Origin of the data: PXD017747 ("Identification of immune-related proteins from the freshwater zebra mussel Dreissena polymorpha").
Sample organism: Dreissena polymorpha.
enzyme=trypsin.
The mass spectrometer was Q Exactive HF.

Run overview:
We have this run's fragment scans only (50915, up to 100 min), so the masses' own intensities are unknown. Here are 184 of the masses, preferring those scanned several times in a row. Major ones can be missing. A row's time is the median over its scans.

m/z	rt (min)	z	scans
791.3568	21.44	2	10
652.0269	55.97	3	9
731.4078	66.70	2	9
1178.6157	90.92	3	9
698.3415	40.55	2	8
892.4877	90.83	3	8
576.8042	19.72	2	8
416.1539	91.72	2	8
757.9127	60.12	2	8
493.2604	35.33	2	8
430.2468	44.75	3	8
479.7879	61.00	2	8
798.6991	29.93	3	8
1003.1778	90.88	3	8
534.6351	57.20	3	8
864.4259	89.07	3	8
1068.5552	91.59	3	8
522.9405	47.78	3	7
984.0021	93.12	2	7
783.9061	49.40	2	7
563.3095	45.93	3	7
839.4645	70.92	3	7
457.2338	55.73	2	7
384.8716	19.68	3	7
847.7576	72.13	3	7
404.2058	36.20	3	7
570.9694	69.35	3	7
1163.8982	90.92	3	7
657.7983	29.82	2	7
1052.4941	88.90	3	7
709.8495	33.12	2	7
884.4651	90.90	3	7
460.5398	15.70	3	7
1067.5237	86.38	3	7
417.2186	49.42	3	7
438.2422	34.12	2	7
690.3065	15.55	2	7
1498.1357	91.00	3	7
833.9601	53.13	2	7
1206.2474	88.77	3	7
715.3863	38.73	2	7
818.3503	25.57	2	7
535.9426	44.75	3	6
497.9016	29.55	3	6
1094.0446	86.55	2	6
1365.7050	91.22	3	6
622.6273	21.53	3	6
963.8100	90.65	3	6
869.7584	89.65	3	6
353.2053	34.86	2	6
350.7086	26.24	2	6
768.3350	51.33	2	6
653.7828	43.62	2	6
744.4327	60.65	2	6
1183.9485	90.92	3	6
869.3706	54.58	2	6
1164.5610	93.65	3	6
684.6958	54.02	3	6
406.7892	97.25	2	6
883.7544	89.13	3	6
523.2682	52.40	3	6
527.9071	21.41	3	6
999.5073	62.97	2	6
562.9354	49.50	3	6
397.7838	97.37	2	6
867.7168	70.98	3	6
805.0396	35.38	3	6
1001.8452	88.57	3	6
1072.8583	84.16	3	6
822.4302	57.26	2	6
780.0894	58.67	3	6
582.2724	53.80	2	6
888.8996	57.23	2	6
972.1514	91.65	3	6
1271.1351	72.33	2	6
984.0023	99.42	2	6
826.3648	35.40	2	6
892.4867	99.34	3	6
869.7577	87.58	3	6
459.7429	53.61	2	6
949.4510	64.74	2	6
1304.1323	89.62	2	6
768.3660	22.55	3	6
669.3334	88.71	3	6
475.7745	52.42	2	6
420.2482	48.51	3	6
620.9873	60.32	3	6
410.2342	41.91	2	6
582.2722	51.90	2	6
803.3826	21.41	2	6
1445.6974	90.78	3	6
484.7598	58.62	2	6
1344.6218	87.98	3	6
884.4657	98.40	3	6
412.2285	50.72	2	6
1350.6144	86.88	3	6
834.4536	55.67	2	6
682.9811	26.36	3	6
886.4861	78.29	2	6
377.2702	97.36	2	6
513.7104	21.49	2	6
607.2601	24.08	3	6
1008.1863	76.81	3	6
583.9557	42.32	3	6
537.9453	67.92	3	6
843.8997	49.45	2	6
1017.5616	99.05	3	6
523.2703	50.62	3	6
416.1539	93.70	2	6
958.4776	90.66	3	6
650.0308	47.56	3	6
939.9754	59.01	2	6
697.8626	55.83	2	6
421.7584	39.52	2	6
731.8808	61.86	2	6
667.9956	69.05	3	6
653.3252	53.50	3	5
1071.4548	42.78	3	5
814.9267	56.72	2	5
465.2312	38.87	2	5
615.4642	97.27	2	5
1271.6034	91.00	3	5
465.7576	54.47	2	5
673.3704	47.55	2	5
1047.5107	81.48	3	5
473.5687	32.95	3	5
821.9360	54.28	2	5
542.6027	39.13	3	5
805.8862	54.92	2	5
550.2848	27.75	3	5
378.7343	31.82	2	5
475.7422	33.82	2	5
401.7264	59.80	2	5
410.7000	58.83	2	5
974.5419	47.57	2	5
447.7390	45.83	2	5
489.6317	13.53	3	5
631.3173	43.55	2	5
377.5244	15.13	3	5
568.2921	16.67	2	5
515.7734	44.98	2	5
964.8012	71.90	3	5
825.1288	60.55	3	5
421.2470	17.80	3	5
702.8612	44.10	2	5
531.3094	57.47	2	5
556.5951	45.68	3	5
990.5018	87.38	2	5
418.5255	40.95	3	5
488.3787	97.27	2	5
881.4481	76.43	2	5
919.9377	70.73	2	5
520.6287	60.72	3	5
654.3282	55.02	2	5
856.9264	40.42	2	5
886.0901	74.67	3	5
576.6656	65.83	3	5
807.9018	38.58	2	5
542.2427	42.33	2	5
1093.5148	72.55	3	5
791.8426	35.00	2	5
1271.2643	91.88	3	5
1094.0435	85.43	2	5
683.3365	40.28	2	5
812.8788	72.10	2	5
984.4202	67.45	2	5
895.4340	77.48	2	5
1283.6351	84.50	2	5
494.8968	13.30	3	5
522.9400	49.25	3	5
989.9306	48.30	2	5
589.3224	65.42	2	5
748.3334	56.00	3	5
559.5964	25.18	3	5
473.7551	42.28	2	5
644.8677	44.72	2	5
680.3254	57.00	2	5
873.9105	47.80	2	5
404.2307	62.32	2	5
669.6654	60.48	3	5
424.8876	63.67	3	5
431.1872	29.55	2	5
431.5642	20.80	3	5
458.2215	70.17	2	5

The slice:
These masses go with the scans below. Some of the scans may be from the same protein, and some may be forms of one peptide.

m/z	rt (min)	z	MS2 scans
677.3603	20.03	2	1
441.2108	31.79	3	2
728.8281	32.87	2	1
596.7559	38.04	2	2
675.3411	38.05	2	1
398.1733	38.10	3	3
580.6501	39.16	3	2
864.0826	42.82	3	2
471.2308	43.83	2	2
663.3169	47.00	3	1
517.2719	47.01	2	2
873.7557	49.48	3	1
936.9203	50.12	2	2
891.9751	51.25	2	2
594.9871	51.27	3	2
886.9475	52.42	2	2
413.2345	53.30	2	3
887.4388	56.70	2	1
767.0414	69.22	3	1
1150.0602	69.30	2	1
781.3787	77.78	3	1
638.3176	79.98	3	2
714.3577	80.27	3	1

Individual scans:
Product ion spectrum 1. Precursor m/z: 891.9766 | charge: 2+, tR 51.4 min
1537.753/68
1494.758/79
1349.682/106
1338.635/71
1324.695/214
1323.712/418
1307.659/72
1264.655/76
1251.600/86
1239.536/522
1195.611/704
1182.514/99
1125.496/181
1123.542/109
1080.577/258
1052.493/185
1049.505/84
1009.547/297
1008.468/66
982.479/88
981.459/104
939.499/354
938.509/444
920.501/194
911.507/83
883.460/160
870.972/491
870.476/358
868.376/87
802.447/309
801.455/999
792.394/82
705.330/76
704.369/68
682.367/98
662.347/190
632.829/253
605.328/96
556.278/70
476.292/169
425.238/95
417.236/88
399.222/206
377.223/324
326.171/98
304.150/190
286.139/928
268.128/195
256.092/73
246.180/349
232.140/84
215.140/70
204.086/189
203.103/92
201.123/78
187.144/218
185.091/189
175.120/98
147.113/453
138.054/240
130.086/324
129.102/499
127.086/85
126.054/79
Top candidate: TTTIK[Carbamyl]DAAHPVEVMVK [0.90]
Source protein: Uncharacterized protein (DPMN_187043, A0A9D4I746)
Peak identities: 129.102 is y_1-H2O | 130.086 is y_1-NH3 | 147.113 is y_1 | 185.091 is b_2-H2O | 187.144 is int TI-CO | 203.103 is b_2 | 215.140 is int TI | 246.180 is y_2 | 286.139 is b_3-H2O | 304.150 is b_3 | 326.171 is int PVE | 377.223 is y_3 | 399.222 is b_4-H2O | 417.236 is b_4 | 425.238 is int PVEV | 476.292 is y_4 | 556.278 is int PVEVM | 605.328 is y_5 | 801.455 is y_7 | 883.460 is parent-NH3++ | 920.501 is y_8-H2O | 938.509 is y_8 | 982.479 is b_9 | 1009.547 is y_9 | 1080.577 is y_10 | 1195.611 is y_11 | 1307.659 is b_12 | 1349.682 is y_12-NH3 | 1537.753 is b_14

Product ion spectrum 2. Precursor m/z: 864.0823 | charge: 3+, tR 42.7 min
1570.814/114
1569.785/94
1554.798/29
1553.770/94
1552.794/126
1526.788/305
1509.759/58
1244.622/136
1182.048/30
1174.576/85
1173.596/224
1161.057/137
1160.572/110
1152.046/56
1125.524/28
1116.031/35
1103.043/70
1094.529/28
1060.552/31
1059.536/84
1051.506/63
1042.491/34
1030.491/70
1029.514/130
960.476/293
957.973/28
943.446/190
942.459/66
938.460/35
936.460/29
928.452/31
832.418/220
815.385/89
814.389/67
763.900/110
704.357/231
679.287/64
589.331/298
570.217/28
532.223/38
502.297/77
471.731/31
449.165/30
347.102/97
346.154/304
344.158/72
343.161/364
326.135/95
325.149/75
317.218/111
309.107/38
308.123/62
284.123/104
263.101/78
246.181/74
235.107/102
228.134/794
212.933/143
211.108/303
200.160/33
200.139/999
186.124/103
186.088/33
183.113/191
Top candidate: NLDFGEC[Carbamidomethyl]GKPGK[Formyl]ANVQQDTGEAVK [0.25]; NIDFGEC[Carbamidomethyl]GKPGK[Formyl]ANVQQDTGEAVK [0.05]; none of these [0.70]
These differ only by I and L, which have the same mass.
Source protein: C3/C5 convertase (DPMN_149684, A0A9D4J5J2), if the peptide is right
Peak identities, assuming the first: 200.139 is a_2 | 211.108 is b_2-NH3 | 228.134 is b_2 | 246.181 is y_2 | 317.218 is y_3 | 325.149 is b_3-H2O | 326.135 is b_3-NH3 | 343.161 is b_3 | 346.154 is int C[Carbamidomethyl]GK | 347.102 is int GEC[Carbamidomethyl] | 449.165 is int DFGE | 957.973 is y_18++ | 1042.491 is y_20-NH3++ | 1116.031 is y_21-NH3++ | 1182.048 is y_22++ | 1569.785 is y_15

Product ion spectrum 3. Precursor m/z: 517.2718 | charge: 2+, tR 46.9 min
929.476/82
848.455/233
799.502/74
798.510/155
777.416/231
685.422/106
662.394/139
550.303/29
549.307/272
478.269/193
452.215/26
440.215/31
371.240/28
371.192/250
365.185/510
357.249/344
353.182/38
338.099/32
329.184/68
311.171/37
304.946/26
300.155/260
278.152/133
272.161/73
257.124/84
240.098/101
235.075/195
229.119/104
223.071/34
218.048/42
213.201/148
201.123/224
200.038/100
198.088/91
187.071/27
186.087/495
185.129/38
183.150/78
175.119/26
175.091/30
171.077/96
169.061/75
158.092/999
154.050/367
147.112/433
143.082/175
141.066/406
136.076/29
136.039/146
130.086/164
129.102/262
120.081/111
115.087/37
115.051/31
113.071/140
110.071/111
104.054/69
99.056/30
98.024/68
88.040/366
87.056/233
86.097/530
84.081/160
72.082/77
Top candidate: NAADIAISMK [0.99]
Source protein: C3/C5 convertase (DPMN_149684, A0A9D4J5J2)
Peak identities: 84.081 is imm. K-NH3 | 86.097 is imm. L/I | 87.056 is a_1 | 88.040 is imm. D | 104.054 is imm. M | 115.087 is int AA-CO | 129.102 is y_1-H2O | 130.086 is y_1-NH3 | 143.082 is int AA | 147.112 is y_1 | 158.092 is a_2 | 169.061 is b_2-NH3 | 185.129 is int IA | 186.087 is b_2 | 187.071 is int AD | 201.123 is int IS | 229.119 is int DI | 240.098 is b_3-NH3 | 257.124 is b_3 | 272.161 is int AIS | 278.152 is y_2 | 300.155 is int ADI | 365.185 is y_3 | 371.192 is int AADI | 478.269 is y_4 | 549.307 is y_5 | 662.394 is y_6 | 777.416 is y_7 | 848.455 is y_8

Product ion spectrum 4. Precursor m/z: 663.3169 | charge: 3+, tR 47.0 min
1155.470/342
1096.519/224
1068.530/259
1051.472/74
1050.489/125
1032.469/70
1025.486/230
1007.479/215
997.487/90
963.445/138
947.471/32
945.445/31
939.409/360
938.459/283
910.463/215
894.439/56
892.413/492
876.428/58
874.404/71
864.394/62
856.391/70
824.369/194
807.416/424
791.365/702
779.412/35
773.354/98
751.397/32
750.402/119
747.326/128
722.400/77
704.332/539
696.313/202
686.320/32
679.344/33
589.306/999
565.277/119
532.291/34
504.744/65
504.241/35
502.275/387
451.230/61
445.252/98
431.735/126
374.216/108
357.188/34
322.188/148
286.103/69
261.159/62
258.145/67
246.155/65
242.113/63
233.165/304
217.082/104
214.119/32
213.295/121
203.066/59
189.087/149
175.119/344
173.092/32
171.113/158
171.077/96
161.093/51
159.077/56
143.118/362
Top candidate: FIDRFAGMSATSDSGAQAR [0.99]
Source protein: C3/C5 convertase (DPMN_149684, A0A9D4J5J2)
Peak identities: 159.077 is int SA | 161.093 is int TS-CO | 171.077 is int TS-H2O | 173.092 is int AT | 175.119 is y_1 | 189.087 is int TS | 203.066 is int SD | 233.165 is a_2 | 246.155 is y_2 | 261.159 is b_2 | 357.188 is y_3-NH3 | 374.216 is y_3 | 445.252 is y_4 | 502.275 is y_5 | 504.241 is b_9-H2O++ | 504.744 is b_9-NH3++ | 532.291 is b_4 | 589.306 is y_6 | 686.320 is y_7-H2O | 704.332 is y_7 | 722.400 is a_6 | 750.402 is b_6 | 773.354 is y_8-H2O | 791.365 is y_8 | 807.416 is b_7 | 864.394 is y_17++ | 874.404 is y_9-H2O | 892.413 is y_9 | 910.463 is a_8 | 938.459 is b_8 | 945.445 is y_10-H2O | 963.445 is y_10 | 997.487 is a_9 | 1007.479 is b_9-H2O | 1025.486 is b_9 | 1032.469 is y_11-H2O | 1050.489 is y_11 | 1068.530 is a_10 | 1096.519 is b_10
Likely co-fragmented peptide: GISEDQMNEFR, charge 2, m/z 663.29; its peaks: 171.113 is b_2 | 258.145 is b_3 | 322.188 is y_2 | 451.230 is y_3 | 565.277 is y_4 | 696.313 is y_5 | 824.369 is y_6 | 1155.470 is y_9

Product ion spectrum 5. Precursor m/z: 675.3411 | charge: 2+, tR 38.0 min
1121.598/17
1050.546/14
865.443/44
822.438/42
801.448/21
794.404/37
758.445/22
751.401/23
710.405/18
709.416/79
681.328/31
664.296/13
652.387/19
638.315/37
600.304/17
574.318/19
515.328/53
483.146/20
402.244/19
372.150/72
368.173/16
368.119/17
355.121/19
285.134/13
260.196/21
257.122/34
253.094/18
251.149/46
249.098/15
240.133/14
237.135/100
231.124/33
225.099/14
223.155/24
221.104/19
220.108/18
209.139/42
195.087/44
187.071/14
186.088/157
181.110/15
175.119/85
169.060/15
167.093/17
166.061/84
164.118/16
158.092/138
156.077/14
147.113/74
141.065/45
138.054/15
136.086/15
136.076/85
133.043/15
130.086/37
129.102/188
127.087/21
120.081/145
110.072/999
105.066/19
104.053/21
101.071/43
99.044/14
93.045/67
Relative to scan 3, this peptide measures about 316.14 Da heavier. Shared peaks include scan 3's b_2, b_3 and y_1. Shifted by that mass: that scan's y_3 to 681.328 (y_5 here), y_4 to 794.404 (y_6 here), y_5 to 865.443 (y_7 here).
Top candidate: NAADIAISM[Oxidation]K[Carbamyl]EK [0.85]; none of these [0.15]
Source protein: C3/C5 convertase (DPMN_149684, A0A9D4J5J2)
Peak identities: 104.053 is imm. M | 129.102 is y_1-H2O | 130.086 is y_1-NH3 | 147.113 is y_1 | 158.092 is a_2 | 169.060 is b_2-NH3 | 186.088 is b_2 | 257.122 is b_3 | 355.121 is b_4-NH3 | 372.150 is b_4 | 664.296 is y_5-NH3 | 681.328 is y_5 | 794.404 is y_6 | 801.448 is y_7-CH4SO | 865.443 is y_7

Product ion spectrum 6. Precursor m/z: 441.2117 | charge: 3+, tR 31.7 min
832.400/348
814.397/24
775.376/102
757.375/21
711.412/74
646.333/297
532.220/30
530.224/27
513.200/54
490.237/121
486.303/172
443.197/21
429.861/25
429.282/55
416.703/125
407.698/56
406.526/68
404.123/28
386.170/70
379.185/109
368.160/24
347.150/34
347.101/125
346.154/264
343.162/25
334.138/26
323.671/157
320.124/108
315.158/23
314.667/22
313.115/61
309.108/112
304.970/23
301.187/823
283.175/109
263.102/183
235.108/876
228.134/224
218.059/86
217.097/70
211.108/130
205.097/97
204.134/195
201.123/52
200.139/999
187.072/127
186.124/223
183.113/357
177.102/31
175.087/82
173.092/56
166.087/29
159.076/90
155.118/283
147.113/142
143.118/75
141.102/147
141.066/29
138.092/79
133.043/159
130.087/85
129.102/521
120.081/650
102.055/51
Top candidate: NIDFGEC[Carbamidomethyl]GKPGK [0.50]; NLDFGEC[Carbamidomethyl]GKPGK [0.50]
These differ only by I and L, which have the same mass.
Source protein: C3/C5 convertase (DPMN_149684, A0A9D4J5J2)
Peak identities, assuming the first: 102.055 is imm. E | 120.081 is imm. F | 129.102 is y_1-H2O | 130.087 is y_1-NH3 | 133.043 is imm. C(cam) | 147.113 is y_1 | 159.076 is int GE-CO | 177.102 is int FG-CO | 186.124 is y_2-H2O | 187.072 is int GE | 200.139 is a_2 | 204.134 is y_2 | 205.097 is int FG | 211.108 is b_2-NH3 | 218.059 is int C[Carbamidomethyl]G | 228.134 is b_2 | 235.108 is int DF-CO | 263.102 is int DF | 283.175 is y_3-H2O | 301.187 is y_3 | 315.158 is y_6-NH3++ | 320.124 is int DFG | 323.671 is y_6++ | 334.138 is int FGE | 343.162 is b_3 | 346.154 is int C[Carbamidomethyl]GK | 347.101 is int GEC[Carbamidomethyl] | 379.185 is y_7-H2O++ | 404.123 is int GEC[Carbamidomethyl]G | 407.698 is y_8-H2O++ | 416.703 is y_8++ | 429.282 is y_4 | 486.303 is y_5 | 530.224 is b_5-NH3 | 646.333 is y_6 | 775.376 is y_7 | 832.400 is y_8

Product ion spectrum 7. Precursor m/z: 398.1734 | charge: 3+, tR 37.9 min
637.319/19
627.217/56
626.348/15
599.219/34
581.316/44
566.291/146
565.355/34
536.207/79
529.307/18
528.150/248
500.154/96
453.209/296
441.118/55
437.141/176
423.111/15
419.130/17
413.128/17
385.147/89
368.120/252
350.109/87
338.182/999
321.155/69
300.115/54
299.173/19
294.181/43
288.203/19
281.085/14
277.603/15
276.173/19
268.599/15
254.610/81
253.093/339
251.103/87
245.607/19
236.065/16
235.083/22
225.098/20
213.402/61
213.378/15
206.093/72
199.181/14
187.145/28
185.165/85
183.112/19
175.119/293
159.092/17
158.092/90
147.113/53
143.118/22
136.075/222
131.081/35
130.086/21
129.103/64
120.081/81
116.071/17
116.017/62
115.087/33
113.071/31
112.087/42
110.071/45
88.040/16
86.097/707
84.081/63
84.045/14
Top candidate: DHDC[Carbamidomethyl]VLDYR [0.99]
Source protein: C3/C5 convertase (DPMN_149684, A0A9D4J5J2)
Peak identities: 86.097 is imm. L/I | 88.040 is a_1 | 110.071 is imm. H | 112.087 is imm. R-NH3 | 136.075 is imm. Y | 158.092 is y_1-NH3 | 175.119 is y_1 | 225.098 is a_2 | 235.083 is b_2-H2O | 253.093 is b_2 | 321.155 is y_2-NH3 | 338.182 is y_2 | 350.109 is b_3-H2O | 368.120 is b_3 | 453.209 is y_3 | 500.154 is a_4 | 528.150 is b_4 | 566.291 is y_4 | 599.219 is a_5 | 627.217 is b_5

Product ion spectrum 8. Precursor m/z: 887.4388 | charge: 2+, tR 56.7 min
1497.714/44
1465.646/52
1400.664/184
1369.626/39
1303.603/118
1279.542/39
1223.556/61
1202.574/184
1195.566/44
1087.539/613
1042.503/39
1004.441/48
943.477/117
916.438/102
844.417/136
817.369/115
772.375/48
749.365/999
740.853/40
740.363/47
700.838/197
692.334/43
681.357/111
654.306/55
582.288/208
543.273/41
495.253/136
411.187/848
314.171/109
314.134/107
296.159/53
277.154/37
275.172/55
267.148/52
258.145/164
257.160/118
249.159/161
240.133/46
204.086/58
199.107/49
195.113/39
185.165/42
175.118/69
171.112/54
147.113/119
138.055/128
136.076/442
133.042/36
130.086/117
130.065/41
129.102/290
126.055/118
Top candidate: LYPPTN[Deamidated]GSVYVSGYQK [0.99]
Source protein: C3/C5 convertase (DPMN_149684, A0A9D4J5J2)
Peak identities: 129.102 is y_1-H2O | 130.086 is y_1-NH3 | 136.076 is imm. Y | 147.113 is y_1 | 171.112 is int PT-CO | 195.113 is int PP | 199.107 is int PT | 249.159 is a_2 | 257.160 is y_2-H2O | 258.145 is y_2-NH3 | 275.172 is y_2 | 277.154 is b_2 | 296.159 is int PPT | 314.134 is int PTN[Deamidated] | 411.187 is int PPTN[Deamidated] | 495.253 is y_4 | 582.288 is y_5 | 681.357 is y_6 | 692.334 is y_13-NH3++ | 700.838 is y_13++ | 740.363 is y_14-H2O++ | 740.853 is y_14-NH3++ | 749.365 is y_14++ | 844.417 is y_7 | 943.477 is y_8 | 1087.539 is y_10 | 1202.574 is y_11 | 1303.603 is y_12 | 1400.664 is y_13 | 1497.714 is y_14

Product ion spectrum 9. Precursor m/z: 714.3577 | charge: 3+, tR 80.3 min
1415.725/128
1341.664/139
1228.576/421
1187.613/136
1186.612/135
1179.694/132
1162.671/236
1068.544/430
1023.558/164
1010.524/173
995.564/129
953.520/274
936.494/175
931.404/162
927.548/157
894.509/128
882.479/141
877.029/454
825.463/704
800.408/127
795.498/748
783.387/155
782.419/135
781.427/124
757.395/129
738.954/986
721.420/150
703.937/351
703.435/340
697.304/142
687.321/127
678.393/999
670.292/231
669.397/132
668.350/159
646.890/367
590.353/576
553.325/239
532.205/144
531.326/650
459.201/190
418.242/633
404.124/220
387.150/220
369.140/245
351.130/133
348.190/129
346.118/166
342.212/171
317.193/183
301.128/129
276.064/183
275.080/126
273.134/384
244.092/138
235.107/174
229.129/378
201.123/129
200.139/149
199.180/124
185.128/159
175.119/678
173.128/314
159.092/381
Top candidate: GK[Carbamyl]LC[Carbamidomethyl]GGALLC[Carbamidomethyl]DQFFITAAR [0.85]; none of these [0.15]
Source protein: C3/C5 convertase (DPMN_149684, A0A9D4J5J2)
Peak identities: 175.119 is y_1 | 229.129 is b_2 | 275.080 is int C[Carbamidomethyl]GG | 317.193 is y_3 | 342.212 is b_3 | 346.118 is int C[Carbamidomethyl]GGA | 404.124 is int C[Carbamidomethyl]DQ | 418.242 is y_4 | 531.326 is y_5 | 670.292 is b_7-NH3 | 678.393 is y_6 | 687.321 is b_7 | 783.387 is b_8-NH3 | 800.408 is b_8 | 825.463 is y_7 | 936.494 is y_8-NH3 | 953.520 is y_8 | 1068.544 is y_9 | 1228.576 is y_10 | 1341.664 is y_11

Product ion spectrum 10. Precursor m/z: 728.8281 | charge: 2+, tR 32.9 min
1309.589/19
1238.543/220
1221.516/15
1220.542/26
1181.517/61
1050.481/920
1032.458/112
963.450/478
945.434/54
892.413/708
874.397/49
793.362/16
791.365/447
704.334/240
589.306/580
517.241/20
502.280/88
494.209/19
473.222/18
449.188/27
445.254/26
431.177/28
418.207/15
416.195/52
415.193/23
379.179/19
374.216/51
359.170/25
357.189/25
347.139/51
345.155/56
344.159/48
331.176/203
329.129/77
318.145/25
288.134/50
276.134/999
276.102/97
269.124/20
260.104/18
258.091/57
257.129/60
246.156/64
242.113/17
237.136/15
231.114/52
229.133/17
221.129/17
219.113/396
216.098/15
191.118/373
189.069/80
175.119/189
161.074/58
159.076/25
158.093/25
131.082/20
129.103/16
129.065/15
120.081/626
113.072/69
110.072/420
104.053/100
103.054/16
Compared with scan 4, this peptide measures about 531.29 Da lighter. Recurring here: scan 4's y_3, y_4, y_6, y_7, y_8, y_9, y_10 and y_11. Shifted by that mass: scan 4's b_6 to 219.113 (b_2 here), b_7 to 276.134 (b_3 here), b_9 to 494.209 (b_5 here).
Top candidate: FAGMSATSDSGAQAR [0.99]
Source protein: C3/C5 convertase (DPMN_149684, A0A9D4J5J2)
Peak identities: 104.053 is imm. M | 120.081 is imm. F | 129.065 is int AG | 131.082 is int SA-CO | 158.093 is y_1-NH3 | 159.076 is int SA | 161.074 is int GM-CO | 175.119 is y_1 | 189.069 is int GM | 191.118 is a_2 | 216.098 is int SGA | 219.113 is b_2 | 229.133 is y_2-NH3 | 246.156 is y_2 | 258.091 is int GMS-H2O | 260.104 is int AGM | 276.102 is int GMS | 276.134 is b_3 | 344.159 is y_7-NH3++ | 347.139 is int AGMS | 357.189 is y_3-NH3 | 374.216 is y_3 | 445.254 is y_4 | 473.222 is y_10-H2O++ | 494.209 is b_5 | 589.306 is y_6 | 704.334 is y_7 | 791.365 is y_8 | 874.397 is y_9-H2O | 892.413 is y_9 | 945.434 is y_10-H2O | 963.450 is y_10 | 1050.481 is y_11 | 1181.517 is y_12 | 1220.542 is y_13-H2O | 1221.516 is y_13-NH3 | 1238.543 is y_13 | 1309.589 is y_14

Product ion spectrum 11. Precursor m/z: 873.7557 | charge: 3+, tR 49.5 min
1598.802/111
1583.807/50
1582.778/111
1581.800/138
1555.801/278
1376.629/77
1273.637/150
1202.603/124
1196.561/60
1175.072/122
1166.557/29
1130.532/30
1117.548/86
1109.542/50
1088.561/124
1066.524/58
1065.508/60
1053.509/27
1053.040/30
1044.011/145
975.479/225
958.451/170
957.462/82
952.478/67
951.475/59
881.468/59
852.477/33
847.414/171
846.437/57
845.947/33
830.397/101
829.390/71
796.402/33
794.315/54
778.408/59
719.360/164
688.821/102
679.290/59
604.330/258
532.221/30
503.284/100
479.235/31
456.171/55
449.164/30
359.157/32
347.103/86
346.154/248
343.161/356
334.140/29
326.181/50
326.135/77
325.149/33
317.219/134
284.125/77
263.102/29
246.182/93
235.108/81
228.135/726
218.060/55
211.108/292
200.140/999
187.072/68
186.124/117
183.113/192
Top candidate: NLDFGEC[Carbamidomethyl]GKPGK[Carbamidomethyl]ANVQQDTGEAVK [0.30]; NIDFGEC[Carbamidomethyl]GKPGK[Carbamidomethyl]ANVQQDTGEAVK [0.10]; none of these [0.60]
These differ only by I and L, which have the same mass.
Source protein: C3/C5 convertase (DPMN_149684, A0A9D4J5J2), if the peptide is right
Peak identities, assuming the first: 186.124 is int GK | 187.072 is int GE | 200.140 is a_2 | 211.108 is b_2-NH3 | 218.060 is int C[Carbamidomethyl]G | 228.135 is b_2 | 235.108 is int DF-CO | 246.182 is y_2 | 263.102 is int DF | 317.219 is y_3 | 325.149 is b_3-H2O | 326.135 is b_3-NH3 | 334.140 is int FGE | 343.161 is b_3 | 346.154 is int C[Carbamidomethyl]GK | 347.103 is int GEC[Carbamidomethyl] | 359.157 is int TGEA | 449.164 is int DFGE | 479.235 is y_9-H2O++ | 503.284 is y_5 | 604.330 is y_6 | 719.360 is y_7 | 830.397 is y_8-NH3 | 847.414 is y_8 | 957.462 is y_9-H2O | 958.451 is y_9-NH3 | 975.479 is y_9 | 1065.508 is y_20++ | 1130.532 is y_21-NH3++ | 1196.561 is y_22++ | 1581.800 is y_15-NH3 | 1598.802 is y_15

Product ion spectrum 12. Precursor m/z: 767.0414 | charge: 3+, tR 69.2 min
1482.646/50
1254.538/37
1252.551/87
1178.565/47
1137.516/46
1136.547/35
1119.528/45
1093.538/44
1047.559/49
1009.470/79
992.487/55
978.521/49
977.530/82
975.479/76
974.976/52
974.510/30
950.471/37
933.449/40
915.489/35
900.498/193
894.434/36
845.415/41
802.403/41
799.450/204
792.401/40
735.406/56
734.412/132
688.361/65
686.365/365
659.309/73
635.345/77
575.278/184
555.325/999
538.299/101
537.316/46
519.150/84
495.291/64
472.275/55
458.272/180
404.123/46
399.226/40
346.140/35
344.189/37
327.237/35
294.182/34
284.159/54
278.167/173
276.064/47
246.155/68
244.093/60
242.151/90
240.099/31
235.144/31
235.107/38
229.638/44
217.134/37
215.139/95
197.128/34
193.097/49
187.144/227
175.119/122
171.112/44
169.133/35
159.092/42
Top candidate: KTLEYVC[Carbamidomethyl]DQDFTLMPPVSR [0.99]
Source protein: C3/C5 convertase (DPMN_149684, A0A9D4J5J2)
Peak identities: 169.133 is int PV-CO | 175.119 is y_1 | 187.144 is int TL-CO | 197.128 is int PV | 215.139 is int TL | 229.638 is y_4++ | 244.093 is int DQ | 276.064 is int C[Carbamidomethyl]D | 278.167 is y_5++ | 284.159 is int PVS | 294.182 is int PPV | 344.189 is y_3-NH3 | 404.123 is int C[Carbamidomethyl]DQ | 458.272 is y_4 | 472.275 is b_4 | 519.150 is int C[Carbamidomethyl]DQD | 537.316 is y_5-H2O | 538.299 is y_5-NH3 | 555.325 is y_5 | 635.345 is b_5 | 686.365 is y_6 | 734.412 is b_6 | 799.450 is y_7 | 894.434 is b_7 | 900.498 is y_8 | 1009.470 is b_8 | 1047.559 is y_9 | 1119.528 is b_9-H2O | 1137.516 is b_9 | 1252.551 is b_10 | 1482.646 is b_12-H2O

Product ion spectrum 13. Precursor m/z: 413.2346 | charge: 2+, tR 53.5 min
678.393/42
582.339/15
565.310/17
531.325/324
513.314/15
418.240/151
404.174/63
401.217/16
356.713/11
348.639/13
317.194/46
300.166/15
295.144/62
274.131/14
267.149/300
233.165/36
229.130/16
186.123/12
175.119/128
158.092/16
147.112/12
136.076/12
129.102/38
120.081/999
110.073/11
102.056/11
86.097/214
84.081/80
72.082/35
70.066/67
Top candidate: FFITAAR [0.50]; FFLTAAR [0.50]
These differ only by I and L, which have the same mass.
Source protein: C3/C5 convertase (DPMN_149684, A0A9D4J5J2)
Peak identities, assuming the first: 86.097 is imm. L/I | 120.081 is imm. F | 158.092 is y_1-NH3 | 175.119 is y_1 | 229.130 is y_2-NH3 | 267.149 is a_2 | 295.144 is b_2 | 300.166 is y_3-NH3 | 317.194 is y_3 | 401.217 is y_4-NH3 | 418.240 is y_4 | 513.314 is y_5-H2O | 531.325 is y_5 | 678.393 is y_6

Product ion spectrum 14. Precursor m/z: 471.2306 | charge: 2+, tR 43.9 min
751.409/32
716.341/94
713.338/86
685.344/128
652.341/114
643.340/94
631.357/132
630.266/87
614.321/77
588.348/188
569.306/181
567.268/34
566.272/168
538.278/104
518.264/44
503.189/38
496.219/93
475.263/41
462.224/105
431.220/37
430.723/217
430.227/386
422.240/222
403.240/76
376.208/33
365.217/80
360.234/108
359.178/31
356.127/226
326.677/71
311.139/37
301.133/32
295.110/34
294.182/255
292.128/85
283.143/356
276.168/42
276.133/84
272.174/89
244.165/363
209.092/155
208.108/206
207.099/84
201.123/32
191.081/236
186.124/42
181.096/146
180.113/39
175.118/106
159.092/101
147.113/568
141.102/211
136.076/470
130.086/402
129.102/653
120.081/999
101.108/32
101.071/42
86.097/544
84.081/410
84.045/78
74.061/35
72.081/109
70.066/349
Top candidate: QPM[Oxidation]FGAFK [0.98]
Source protein: C3/C5 convertase (DPMN_149684, A0A9D4J5J2)
Peak identities: 70.066 is imm. P | 84.045 is imm. Q-NH3 | 84.081 is imm. K-NH3 | 101.071 is a_1 | 101.108 is imm. K | 120.081 is imm. F | 129.102 is y_1-H2O | 130.086 is y_1-NH3 | 147.113 is y_1 | 208.108 is b_2-H2O | 209.092 is b_2-NH3 | 276.133 is int FGA | 276.168 is y_2-H2O | 294.182 is y_2 | 356.127 is b_3-NH3 | 365.217 is y_3 | 422.240 is y_4 | 462.224 is parent-H2O++ | 503.189 is b_4-NH3 | 569.306 is y_5 | 630.266 is b_6-H2O | 652.341 is y_6-CH4SO | 716.341 is y_6

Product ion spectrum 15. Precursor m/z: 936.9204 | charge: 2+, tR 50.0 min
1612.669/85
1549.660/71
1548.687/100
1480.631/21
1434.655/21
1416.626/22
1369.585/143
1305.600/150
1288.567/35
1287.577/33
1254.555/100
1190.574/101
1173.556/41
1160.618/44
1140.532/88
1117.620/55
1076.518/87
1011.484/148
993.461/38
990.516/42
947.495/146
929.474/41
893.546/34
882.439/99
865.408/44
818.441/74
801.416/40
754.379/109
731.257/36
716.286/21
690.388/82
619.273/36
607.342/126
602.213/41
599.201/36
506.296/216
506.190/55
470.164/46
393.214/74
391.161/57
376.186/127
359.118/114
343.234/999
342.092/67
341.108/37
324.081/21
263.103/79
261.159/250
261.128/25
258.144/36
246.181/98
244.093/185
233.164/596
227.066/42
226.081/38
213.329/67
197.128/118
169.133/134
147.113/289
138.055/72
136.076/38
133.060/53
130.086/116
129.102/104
Top candidate: LFDQDNEEQM[Oxidation]TYPVK [0.99]
Source protein: C3/C5 convertase (DPMN_149684, A0A9D4J5J2)
Peak identities: 129.102 is y_1-H2O | 130.086 is y_1-NH3 | 136.076 is imm. Y | 147.113 is y_1 | 169.133 is int PV-CO | 197.128 is int PV | 233.164 is a_2 | 244.093 is int DQ | 246.181 is y_2 | 261.159 is b_2 | 263.103 is int FD | 343.234 is y_3 | 359.118 is int DQD | 376.186 is b_3 | 391.161 is int FDQ | 506.190 is int FDQD | 506.296 is y_4 | 607.342 is y_5 | 619.273 is b_5 | 716.286 is b_6-NH3 | 754.379 is y_6 | 818.441 is y_7-CH4SO | 865.408 is y_7-NH3 | 882.439 is y_7 | 993.461 is y_8-H2O | 1011.484 is y_8 | 1076.518 is y_9-CH4SO | 1140.532 is y_9 | 1190.574 is y_10-CH4SO | 1254.555 is y_10 | 1305.600 is y_11-CH4SO | 1369.585 is y_11 | 1480.631 is y_12-NH3 | 1548.687 is y_13-CH4SO | 1612.669 is y_13

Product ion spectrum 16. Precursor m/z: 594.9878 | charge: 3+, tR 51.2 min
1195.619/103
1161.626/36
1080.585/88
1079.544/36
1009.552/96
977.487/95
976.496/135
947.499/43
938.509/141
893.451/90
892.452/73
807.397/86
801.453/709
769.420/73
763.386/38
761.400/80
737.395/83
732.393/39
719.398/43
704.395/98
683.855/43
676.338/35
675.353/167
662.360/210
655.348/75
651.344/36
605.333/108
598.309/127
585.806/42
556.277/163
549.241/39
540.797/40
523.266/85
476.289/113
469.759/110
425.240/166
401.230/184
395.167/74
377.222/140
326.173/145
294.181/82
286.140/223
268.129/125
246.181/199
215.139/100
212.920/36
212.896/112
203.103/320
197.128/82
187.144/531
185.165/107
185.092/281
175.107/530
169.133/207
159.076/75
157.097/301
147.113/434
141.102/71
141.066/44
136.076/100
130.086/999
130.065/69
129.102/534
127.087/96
The same neutral mass as scan 1, in a different charge state and at about the same time. The peaks in common include that scan's y_3, y_4, y_5, y_7, y_8, y_9, y_10 and y_11.
Top candidate: TTTIK[Carbamyl]DAAHPVEVMVK [0.90]
Source protein: Uncharacterized protein (DPMN_187043, A0A9D4I746)
Peak identities: 129.102 is y_1-H2O | 130.086 is y_1-NH3 | 147.113 is y_1 | 169.133 is int PV-CO | 175.107 is a_2 | 185.092 is b_2-H2O | 187.144 is int TI-CO | 197.128 is int PV | 203.103 is b_2 | 215.139 is int TI | 246.181 is y_2 | 286.140 is b_3-H2O | 326.173 is int PVE | 377.222 is y_3 | 395.167 is int DAAH | 401.230 is y_7++ | 425.240 is int PVEV | 469.759 is y_8++ | 476.289 is y_4 | 540.797 is y_10++ | 556.277 is int PVEVM | 598.309 is y_11++ | 605.333 is y_5 | 655.348 is int PVEVMV | 675.353 is y_12-NH3++ | 683.855 is y_12++ | 704.395 is y_6 | 801.453 is y_7 | 938.509 is y_8 | 1009.552 is y_9 | 1079.544 is b_10 | 1080.585 is y_10 | 1195.619 is y_11

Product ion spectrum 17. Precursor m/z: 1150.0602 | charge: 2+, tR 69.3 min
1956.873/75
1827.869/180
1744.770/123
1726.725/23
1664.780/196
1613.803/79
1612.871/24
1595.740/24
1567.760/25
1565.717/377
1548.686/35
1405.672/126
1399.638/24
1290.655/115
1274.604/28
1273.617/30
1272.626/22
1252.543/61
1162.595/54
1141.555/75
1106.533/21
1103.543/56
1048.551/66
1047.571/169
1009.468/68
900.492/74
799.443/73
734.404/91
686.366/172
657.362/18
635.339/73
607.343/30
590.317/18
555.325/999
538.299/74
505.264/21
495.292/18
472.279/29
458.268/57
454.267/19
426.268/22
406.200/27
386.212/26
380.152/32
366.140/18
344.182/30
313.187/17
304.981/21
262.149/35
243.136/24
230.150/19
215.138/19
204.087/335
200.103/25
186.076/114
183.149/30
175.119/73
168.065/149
Same neutral mass as scan 12, at another charge and at about the same time. The peaks in common include that scan's b_10, y_1, y_4, y_5, y_6, y_7, y_8 and y_9.
Top candidate: KTLEYVC[Carbamidomethyl]DQDFTLMPPVSR [0.99]
Source protein: C3/C5 convertase (DPMN_149684, A0A9D4J5J2)
Peak identities: 175.119 is y_1 | 215.138 is int TL | 230.150 is b_2 | 243.136 is int LE | 262.149 is y_2 | 344.182 is int TLE | 406.200 is int LEY | 454.267 is b_4-H2O | 458.268 is y_4 | 472.279 is b_4 | 505.264 is int LEYV | 538.299 is y_5-NH3 | 555.325 is y_5 | 607.343 is a_5 | 635.339 is b_5 | 686.366 is y_6 | 734.404 is b_6 | 799.443 is y_7 | 900.492 is y_8 | 1009.468 is b_8 | 1047.571 is y_9 | 1141.555 is parent-NH3++ | 1162.595 is y_10 | 1252.543 is b_10 | 1272.626 is y_11-H2O | 1273.617 is y_11-NH3 | 1290.655 is y_11 | 1399.638 is b_11 | 1405.672 is y_12 | 1548.686 is y_13-NH3 | 1565.717 is y_13 | 1595.740 is b_13-H2O | 1664.780 is y_14 | 1744.770 is b_14 | 1827.869 is y_15 | 1956.873 is y_16

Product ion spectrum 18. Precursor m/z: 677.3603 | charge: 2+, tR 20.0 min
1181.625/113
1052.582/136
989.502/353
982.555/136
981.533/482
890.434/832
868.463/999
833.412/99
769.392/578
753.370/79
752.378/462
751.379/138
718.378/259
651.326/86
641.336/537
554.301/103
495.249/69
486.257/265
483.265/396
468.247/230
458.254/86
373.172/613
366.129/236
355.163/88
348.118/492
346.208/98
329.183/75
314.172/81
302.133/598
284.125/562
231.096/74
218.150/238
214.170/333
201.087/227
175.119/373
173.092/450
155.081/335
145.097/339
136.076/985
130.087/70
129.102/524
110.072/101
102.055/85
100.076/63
Top candidate: KDELTAAAELHR [0.70]; none of these [0.30]
Source protein: Uncharacterized protein (DPMN_097335, A0A9D4LD40), if the peptide is right
Peak identities: 102.055 is imm. E | 110.072 is imm. H | 175.119 is y_1 | 314.172 is int AEL | 355.163 is b_3-H2O | 373.172 is b_3 | 468.247 is b_4-H2O | 486.257 is b_4 | 554.301 is y_4 | 868.463 is y_8 | 981.533 is y_9

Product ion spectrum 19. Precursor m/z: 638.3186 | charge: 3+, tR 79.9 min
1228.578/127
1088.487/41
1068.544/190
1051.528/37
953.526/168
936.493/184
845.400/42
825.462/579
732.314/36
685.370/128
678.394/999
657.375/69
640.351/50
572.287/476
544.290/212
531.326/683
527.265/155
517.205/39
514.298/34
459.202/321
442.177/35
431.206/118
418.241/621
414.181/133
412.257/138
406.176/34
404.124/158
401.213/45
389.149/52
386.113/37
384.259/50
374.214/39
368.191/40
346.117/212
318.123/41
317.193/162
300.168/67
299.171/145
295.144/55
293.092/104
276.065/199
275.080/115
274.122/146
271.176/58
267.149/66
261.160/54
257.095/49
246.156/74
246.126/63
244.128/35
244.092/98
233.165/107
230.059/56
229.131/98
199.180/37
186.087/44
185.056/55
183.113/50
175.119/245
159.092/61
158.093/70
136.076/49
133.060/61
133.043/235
Compared with scan 9, the neutral mass is about 228.12 Da lighter. Shared peaks include that scan's y_3, y_4, y_5, y_6, y_7, y_8, y_9 and y_10. Shifted by that mass: that scan's b_7 to 459.202 (b_5 here), b_8 to 572.287 (b_6 here).
Top candidate: LC[Carbamidomethyl]GGALLC[Carbamidomethyl]DQFFITAAR [0.99]
Source protein: C3/C5 convertase (DPMN_149684, A0A9D4J5J2)
Peak identities: 133.043 is imm. C(cam) | 158.093 is y_1-NH3 | 175.119 is y_1 | 186.087 is int GGA | 229.131 is y_2-NH3 | 233.165 is int FI-CO | 244.092 is int DQ | 244.128 is int TAA | 246.126 is a_2 | 246.156 is y_2 | 261.160 is int FI | 267.149 is int FF-CO | 274.122 is b_2 | 275.080 is int C[Carbamidomethyl]GG | 276.065 is int C[Carbamidomethyl]D | 295.144 is int FF | 299.171 is int GGAL | 300.168 is y_3-NH3 | 317.193 is y_3 | 346.117 is int C[Carbamidomethyl]GGA | 389.149 is int LC[Carbamidomethyl]D | 401.213 is y_4-NH3 | 404.124 is int C[Carbamidomethyl]DQ | 418.241 is y_4 | 431.206 is a_5 | 459.202 is b_5 | 514.298 is y_5-NH3 | 517.205 is int LC[Carbamidomethyl]DQ | 531.326 is y_5 | 544.290 is a_6 | 572.287 is b_6 | 657.375 is a_7 | 678.394 is y_6 | 685.370 is b_7 | 825.462 is y_7 | 845.400 is b_8 | 936.493 is y_8-NH3 | 953.526 is y_8 | 1051.528 is y_9-NH3 | 1068.544 is y_9 | 1088.487 is b_10 | 1228.578 is y_10

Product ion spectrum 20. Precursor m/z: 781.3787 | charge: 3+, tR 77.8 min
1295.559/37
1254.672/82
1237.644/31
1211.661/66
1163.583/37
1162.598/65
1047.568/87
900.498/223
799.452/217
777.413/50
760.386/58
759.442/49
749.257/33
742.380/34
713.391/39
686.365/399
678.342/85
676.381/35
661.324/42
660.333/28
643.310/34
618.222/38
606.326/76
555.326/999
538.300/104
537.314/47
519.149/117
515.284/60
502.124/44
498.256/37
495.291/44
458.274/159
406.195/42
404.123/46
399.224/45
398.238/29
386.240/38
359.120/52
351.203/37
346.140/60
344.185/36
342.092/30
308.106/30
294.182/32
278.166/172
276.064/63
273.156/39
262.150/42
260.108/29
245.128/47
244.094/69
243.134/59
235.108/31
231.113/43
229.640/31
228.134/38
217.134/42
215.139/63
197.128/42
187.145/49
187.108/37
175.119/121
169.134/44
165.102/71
Top candidate: [Carbamyl]-KTLEYVC[Carbamidomethyl]DQDFTLMPPVSR [0.50]; K[Carbamyl]TLEYVC[Carbamidomethyl]DQDFTLMPPVSR [0.40]
The doubt is over which residue is modified.
Source protein: C3/C5 convertase (DPMN_149684, A0A9D4J5J2)
Peak identities, assuming the first: 169.134 is int PV-CO | 175.119 is y_1 | 187.108 is int VS | 187.145 is int TL-CO | 197.128 is int PV | 215.139 is int TL | 229.640 is y_4++ | 243.134 is int LE | 244.094 is int DQ | 245.128 is y_2-NH3 | 260.108 is int VC[Carbamidomethyl] | 262.150 is y_2 | 273.156 is b_2 | 276.064 is int C[Carbamidomethyl]D | 278.166 is y_5++ | 294.182 is int PPV | 359.120 is int DQD | 386.240 is b_3 | 404.123 is int C[Carbamidomethyl]DQ | 406.195 is int LEY | 458.274 is y_4 | 498.256 is b_4-NH3 | 515.284 is b_4 | 519.149 is int C[Carbamidomethyl]DQD | 537.314 is y_5-H2O | 538.300 is y_5-NH3 | 555.326 is y_5 | 660.333 is b_5-H2O | 661.324 is b_5-NH3 | 678.342 is b_5 | 686.365 is y_6 | 760.386 is b_6-NH3 | 777.413 is b_6 | 799.452 is y_7 | 900.498 is y_8 | 1047.568 is y_9 | 1162.598 is y_10 | 1295.559 is b_10

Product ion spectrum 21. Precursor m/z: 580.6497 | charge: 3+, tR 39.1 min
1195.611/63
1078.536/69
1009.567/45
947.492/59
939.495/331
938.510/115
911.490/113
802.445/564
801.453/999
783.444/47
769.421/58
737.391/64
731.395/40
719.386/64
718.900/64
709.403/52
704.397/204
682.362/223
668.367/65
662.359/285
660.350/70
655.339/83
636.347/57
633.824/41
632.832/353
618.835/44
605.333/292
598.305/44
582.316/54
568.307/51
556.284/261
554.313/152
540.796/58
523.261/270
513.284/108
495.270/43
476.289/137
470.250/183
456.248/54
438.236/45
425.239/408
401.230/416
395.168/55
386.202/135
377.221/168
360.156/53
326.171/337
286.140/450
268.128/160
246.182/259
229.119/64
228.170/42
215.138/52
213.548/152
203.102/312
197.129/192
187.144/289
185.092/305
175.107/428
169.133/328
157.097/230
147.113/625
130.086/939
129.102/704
Relative to scan 1, this peptide measures about 43.01 Da lighter. Shared peaks include scan 1's y_2, y_3, y_4, y_5, y_7, y_8, y_9 and y_11.
Top candidate: TTTIKDAAHPVEVMVK [0.99]
Source protein: Uncharacterized protein (DPMN_187043, A0A9D4I746)
Peak identities: 129.102 is y_1-H2O | 130.086 is y_1-NH3 | 147.113 is y_1 | 169.133 is int PV-CO | 175.107 is a_2 | 185.092 is b_2-H2O | 187.144 is int TI-CO | 197.129 is int PV | 203.102 is b_2 | 215.138 is int TI | 228.170 is y_2-H2O | 229.119 is int VE | 246.182 is y_2 | 286.140 is b_3-H2O | 326.171 is int PVE | 360.156 is int EVM | 377.221 is y_3 | 386.202 is int KDAA | 395.168 is int DAAH | 401.230 is y_7++ | 425.239 is int PVEV | 470.250 is b_9++ | 476.289 is y_4 | 513.284 is y_14+++ | 540.796 is y_10++ | 568.307 is b_11++ | 598.305 is y_11++ | 605.333 is y_5 | 632.832 is b_12++ | 660.350 is b_6 | 662.359 is y_12++ | 682.362 is b_13++ | 704.397 is y_6 | 718.900 is y_13++ | 731.395 is b_7 | 769.421 is y_14++ | 783.444 is y_7-H2O | 801.453 is y_7 | 911.490 is a_9 | 938.510 is y_8 | 939.495 is b_9 | 1009.567 is y_9 | 1195.611 is y_11

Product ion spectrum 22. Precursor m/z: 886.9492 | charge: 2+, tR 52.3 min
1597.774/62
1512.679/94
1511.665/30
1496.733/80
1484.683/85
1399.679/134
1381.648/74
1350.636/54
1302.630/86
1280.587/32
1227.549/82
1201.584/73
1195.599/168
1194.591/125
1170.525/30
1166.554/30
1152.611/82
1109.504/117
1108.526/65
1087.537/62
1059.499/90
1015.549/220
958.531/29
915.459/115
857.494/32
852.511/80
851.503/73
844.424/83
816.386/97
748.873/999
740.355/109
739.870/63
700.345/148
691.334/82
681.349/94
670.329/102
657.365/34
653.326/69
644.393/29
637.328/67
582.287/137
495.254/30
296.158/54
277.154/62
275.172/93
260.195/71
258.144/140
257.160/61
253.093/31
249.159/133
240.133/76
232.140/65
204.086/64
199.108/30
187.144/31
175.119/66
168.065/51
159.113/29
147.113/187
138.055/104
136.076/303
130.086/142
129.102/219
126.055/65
Compared with scan 8, this peptide measures about 0.98 Da lighter. Shared peaks include scan 8's b_2, y_1, y_2, y_4, y_5, y_6, y_7 and y_10. Moved by the same mass, divided by the ion's charge: that scan's y_11 to 1201.584, y_12 to 1302.630, y_13 to 1399.679, y_13++ to 700.345, y_14 to 1496.733.
Top candidate: LYPPTNGSVYVSGYQK [0.99]
Source protein: C3/C5 convertase (DPMN_149684, A0A9D4J5J2)
Peak identities: 129.102 is y_1-H2O | 130.086 is y_1-NH3 | 136.076 is imm. Y | 147.113 is y_1 | 199.108 is int PT | 249.159 is a_2 | 257.160 is y_2-H2O | 258.144 is y_2-NH3 | 275.172 is y_2 | 277.154 is b_2 | 296.158 is int PPT | 495.254 is y_4 | 582.287 is y_5 | 681.349 is y_6 | 691.334 is y_13-H2O++ | 700.345 is y_13++ | 739.870 is y_14-H2O++ | 740.355 is y_14-NH3++ | 748.873 is y_14++ | 844.424 is y_7 | 1087.537 is y_10 | 1201.584 is y_11 | 1302.630 is y_12 | 1399.679 is y_13 | 1496.733 is y_14

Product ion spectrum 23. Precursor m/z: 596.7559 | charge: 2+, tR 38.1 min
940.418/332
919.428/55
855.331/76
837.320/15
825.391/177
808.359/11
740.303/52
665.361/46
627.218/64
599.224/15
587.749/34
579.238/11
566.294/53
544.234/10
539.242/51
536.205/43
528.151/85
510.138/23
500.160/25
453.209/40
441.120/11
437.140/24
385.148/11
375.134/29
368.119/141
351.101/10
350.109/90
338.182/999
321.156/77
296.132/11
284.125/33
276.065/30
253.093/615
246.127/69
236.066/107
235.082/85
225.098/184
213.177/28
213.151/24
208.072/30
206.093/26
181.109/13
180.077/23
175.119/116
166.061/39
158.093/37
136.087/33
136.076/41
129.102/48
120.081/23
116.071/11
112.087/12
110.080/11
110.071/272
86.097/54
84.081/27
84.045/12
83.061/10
The same neutral mass as scan 7, at another charge and at about the same time. The peaks in common include that scan's b_2, b_3, b_4, b_5, y_1, y_2, y_3 and y_4.
Top candidate: DHDC[Carbamidomethyl]VLDYR [0.99]
Source protein: C3/C5 convertase (DPMN_149684, A0A9D4J5J2)
Peak identities: 86.097 is imm. L/I | 110.071 is imm. H | 112.087 is imm. R-NH3 | 136.076 is imm. Y | 158.093 is y_1-NH3 | 175.119 is y_1 | 225.098 is a_2 | 235.082 is b_2-H2O | 253.093 is b_2 | 276.065 is int DC[Carbamidomethyl] | 321.156 is y_2-NH3 | 338.182 is y_2 | 350.109 is b_3-H2O | 368.119 is b_3 | 375.134 is int DC[Carbamidomethyl]V | 453.209 is y_3 | 510.138 is b_4-H2O | 528.151 is b_4 | 539.242 is y_8++ | 566.294 is y_4 | 587.749 is parent-H2O++ | 599.224 is a_5 | 627.218 is b_5 | 665.361 is y_5 | 740.303 is b_6 | 808.359 is y_6-NH3 | 825.391 is y_6 | 837.320 is b_7-H2O | 855.331 is b_7 | 940.418 is y_7

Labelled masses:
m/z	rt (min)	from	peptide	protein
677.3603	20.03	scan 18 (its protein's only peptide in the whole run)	KDELTAAAELHR (uncertain)	Uncharacterized protein (A0A9D4LD40), if the peptide is right (rests on one peptide)
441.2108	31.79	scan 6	NIDFGEC[Carbamidomethyl]GKPGK (I or L uncertain)	C3/C5 convertase (A0A9D4J5J2)
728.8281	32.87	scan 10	FAGMSATSDSGAQAR	C3/C5 convertase (A0A9D4J5J2)
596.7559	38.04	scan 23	DHDC[Carbamidomethyl]VLDYR	C3/C5 convertase (A0A9D4J5J2)
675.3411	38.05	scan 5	NAADIAISM[Oxidation]K[Carbamyl]EK	C3/C5 convertase (A0A9D4J5J2)
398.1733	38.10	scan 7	DHDC[Carbamidomethyl]VLDYR	C3/C5 convertase (A0A9D4J5J2)
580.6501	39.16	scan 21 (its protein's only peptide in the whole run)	TTTIKDAAHPVEVMVK	Uncharacterized protein (A0A9D4I746) (rests on one peptide)
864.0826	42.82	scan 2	NLDFGEC[Carbamidomethyl]GKPGK[Formyl]ANVQQDTGEAVK (only a guess)	C3/C5 convertase (A0A9D4J5J2), if the peptide is right
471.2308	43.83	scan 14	QPM[Oxidation]FGAFK	C3/C5 convertase (A0A9D4J5J2)
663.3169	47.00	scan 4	FIDRFAGMSATSDSGAQAR	C3/C5 convertase (A0A9D4J5J2)
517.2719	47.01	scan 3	NAADIAISMK	C3/C5 convertase (A0A9D4J5J2)
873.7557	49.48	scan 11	NLDFGEC[Carbamidomethyl]GKPGK[Carbamidomethyl]ANVQQDTGEAVK (only a guess)	C3/C5 convertase (A0A9D4J5J2), if the peptide is right
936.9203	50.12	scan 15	LFDQDNEEQM[Oxidation]TYPVK	C3/C5 convertase (A0A9D4J5J2)
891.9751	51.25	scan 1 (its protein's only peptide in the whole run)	TTTIK[Carbamyl]DAAHPVEVMVK	Uncharacterized protein (A0A9D4I746) (rests on one peptide)
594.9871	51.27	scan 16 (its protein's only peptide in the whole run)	TTTIK[Carbamyl]DAAHPVEVMVK	Uncharacterized protein (A0A9D4I746) (rests on one peptide)
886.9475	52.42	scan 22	LYPPTNGSVYVSGYQK	C3/C5 convertase (A0A9D4J5J2)
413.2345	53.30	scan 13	FFITAAR (I or L uncertain)	C3/C5 convertase (A0A9D4J5J2)
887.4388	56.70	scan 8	LYPPTN[Deamidated]GSVYVSGYQK	C3/C5 convertase (A0A9D4J5J2)
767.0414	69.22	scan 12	KTLEYVC[Carbamidomethyl]DQDFTLMPPVSR	C3/C5 convertase (A0A9D4J5J2)
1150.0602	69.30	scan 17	KTLEYVC[Carbamidomethyl]DQDFTLMPPVSR	C3/C5 convertase (A0A9D4J5J2)
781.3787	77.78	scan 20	[Carbamyl]-KTLEYVC[Carbamidomethyl]DQDFTLMPPVSR (site uncertain)	C3/C5 convertase (A0A9D4J5J2)
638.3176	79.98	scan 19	LC[Carbamidomethyl]GGALLC[Carbamidomethyl]DQFFITAAR	C3/C5 convertase (A0A9D4J5J2)
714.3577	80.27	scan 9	GK[Carbamyl]LC[Carbamidomethyl]GGALLC[Carbamidomethyl]DQFFITAAR	C3/C5 convertase (A0A9D4J5J2)

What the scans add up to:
- Scans 3, 4, 5, 6, 7, 8, 9, 10, 12, 13, 14, 15, 17, 19, 20, 22 and 23: 13 peptides of C3/C5 convertase (DPMN_149684, A0A9D4J5J2). These scans cover residues 31-38, 44-62, 79-87, 95-110, 150-180, 383-394, 419-437 and 466-480 of its 741 residues. Scans 2 and 11 may belong here too.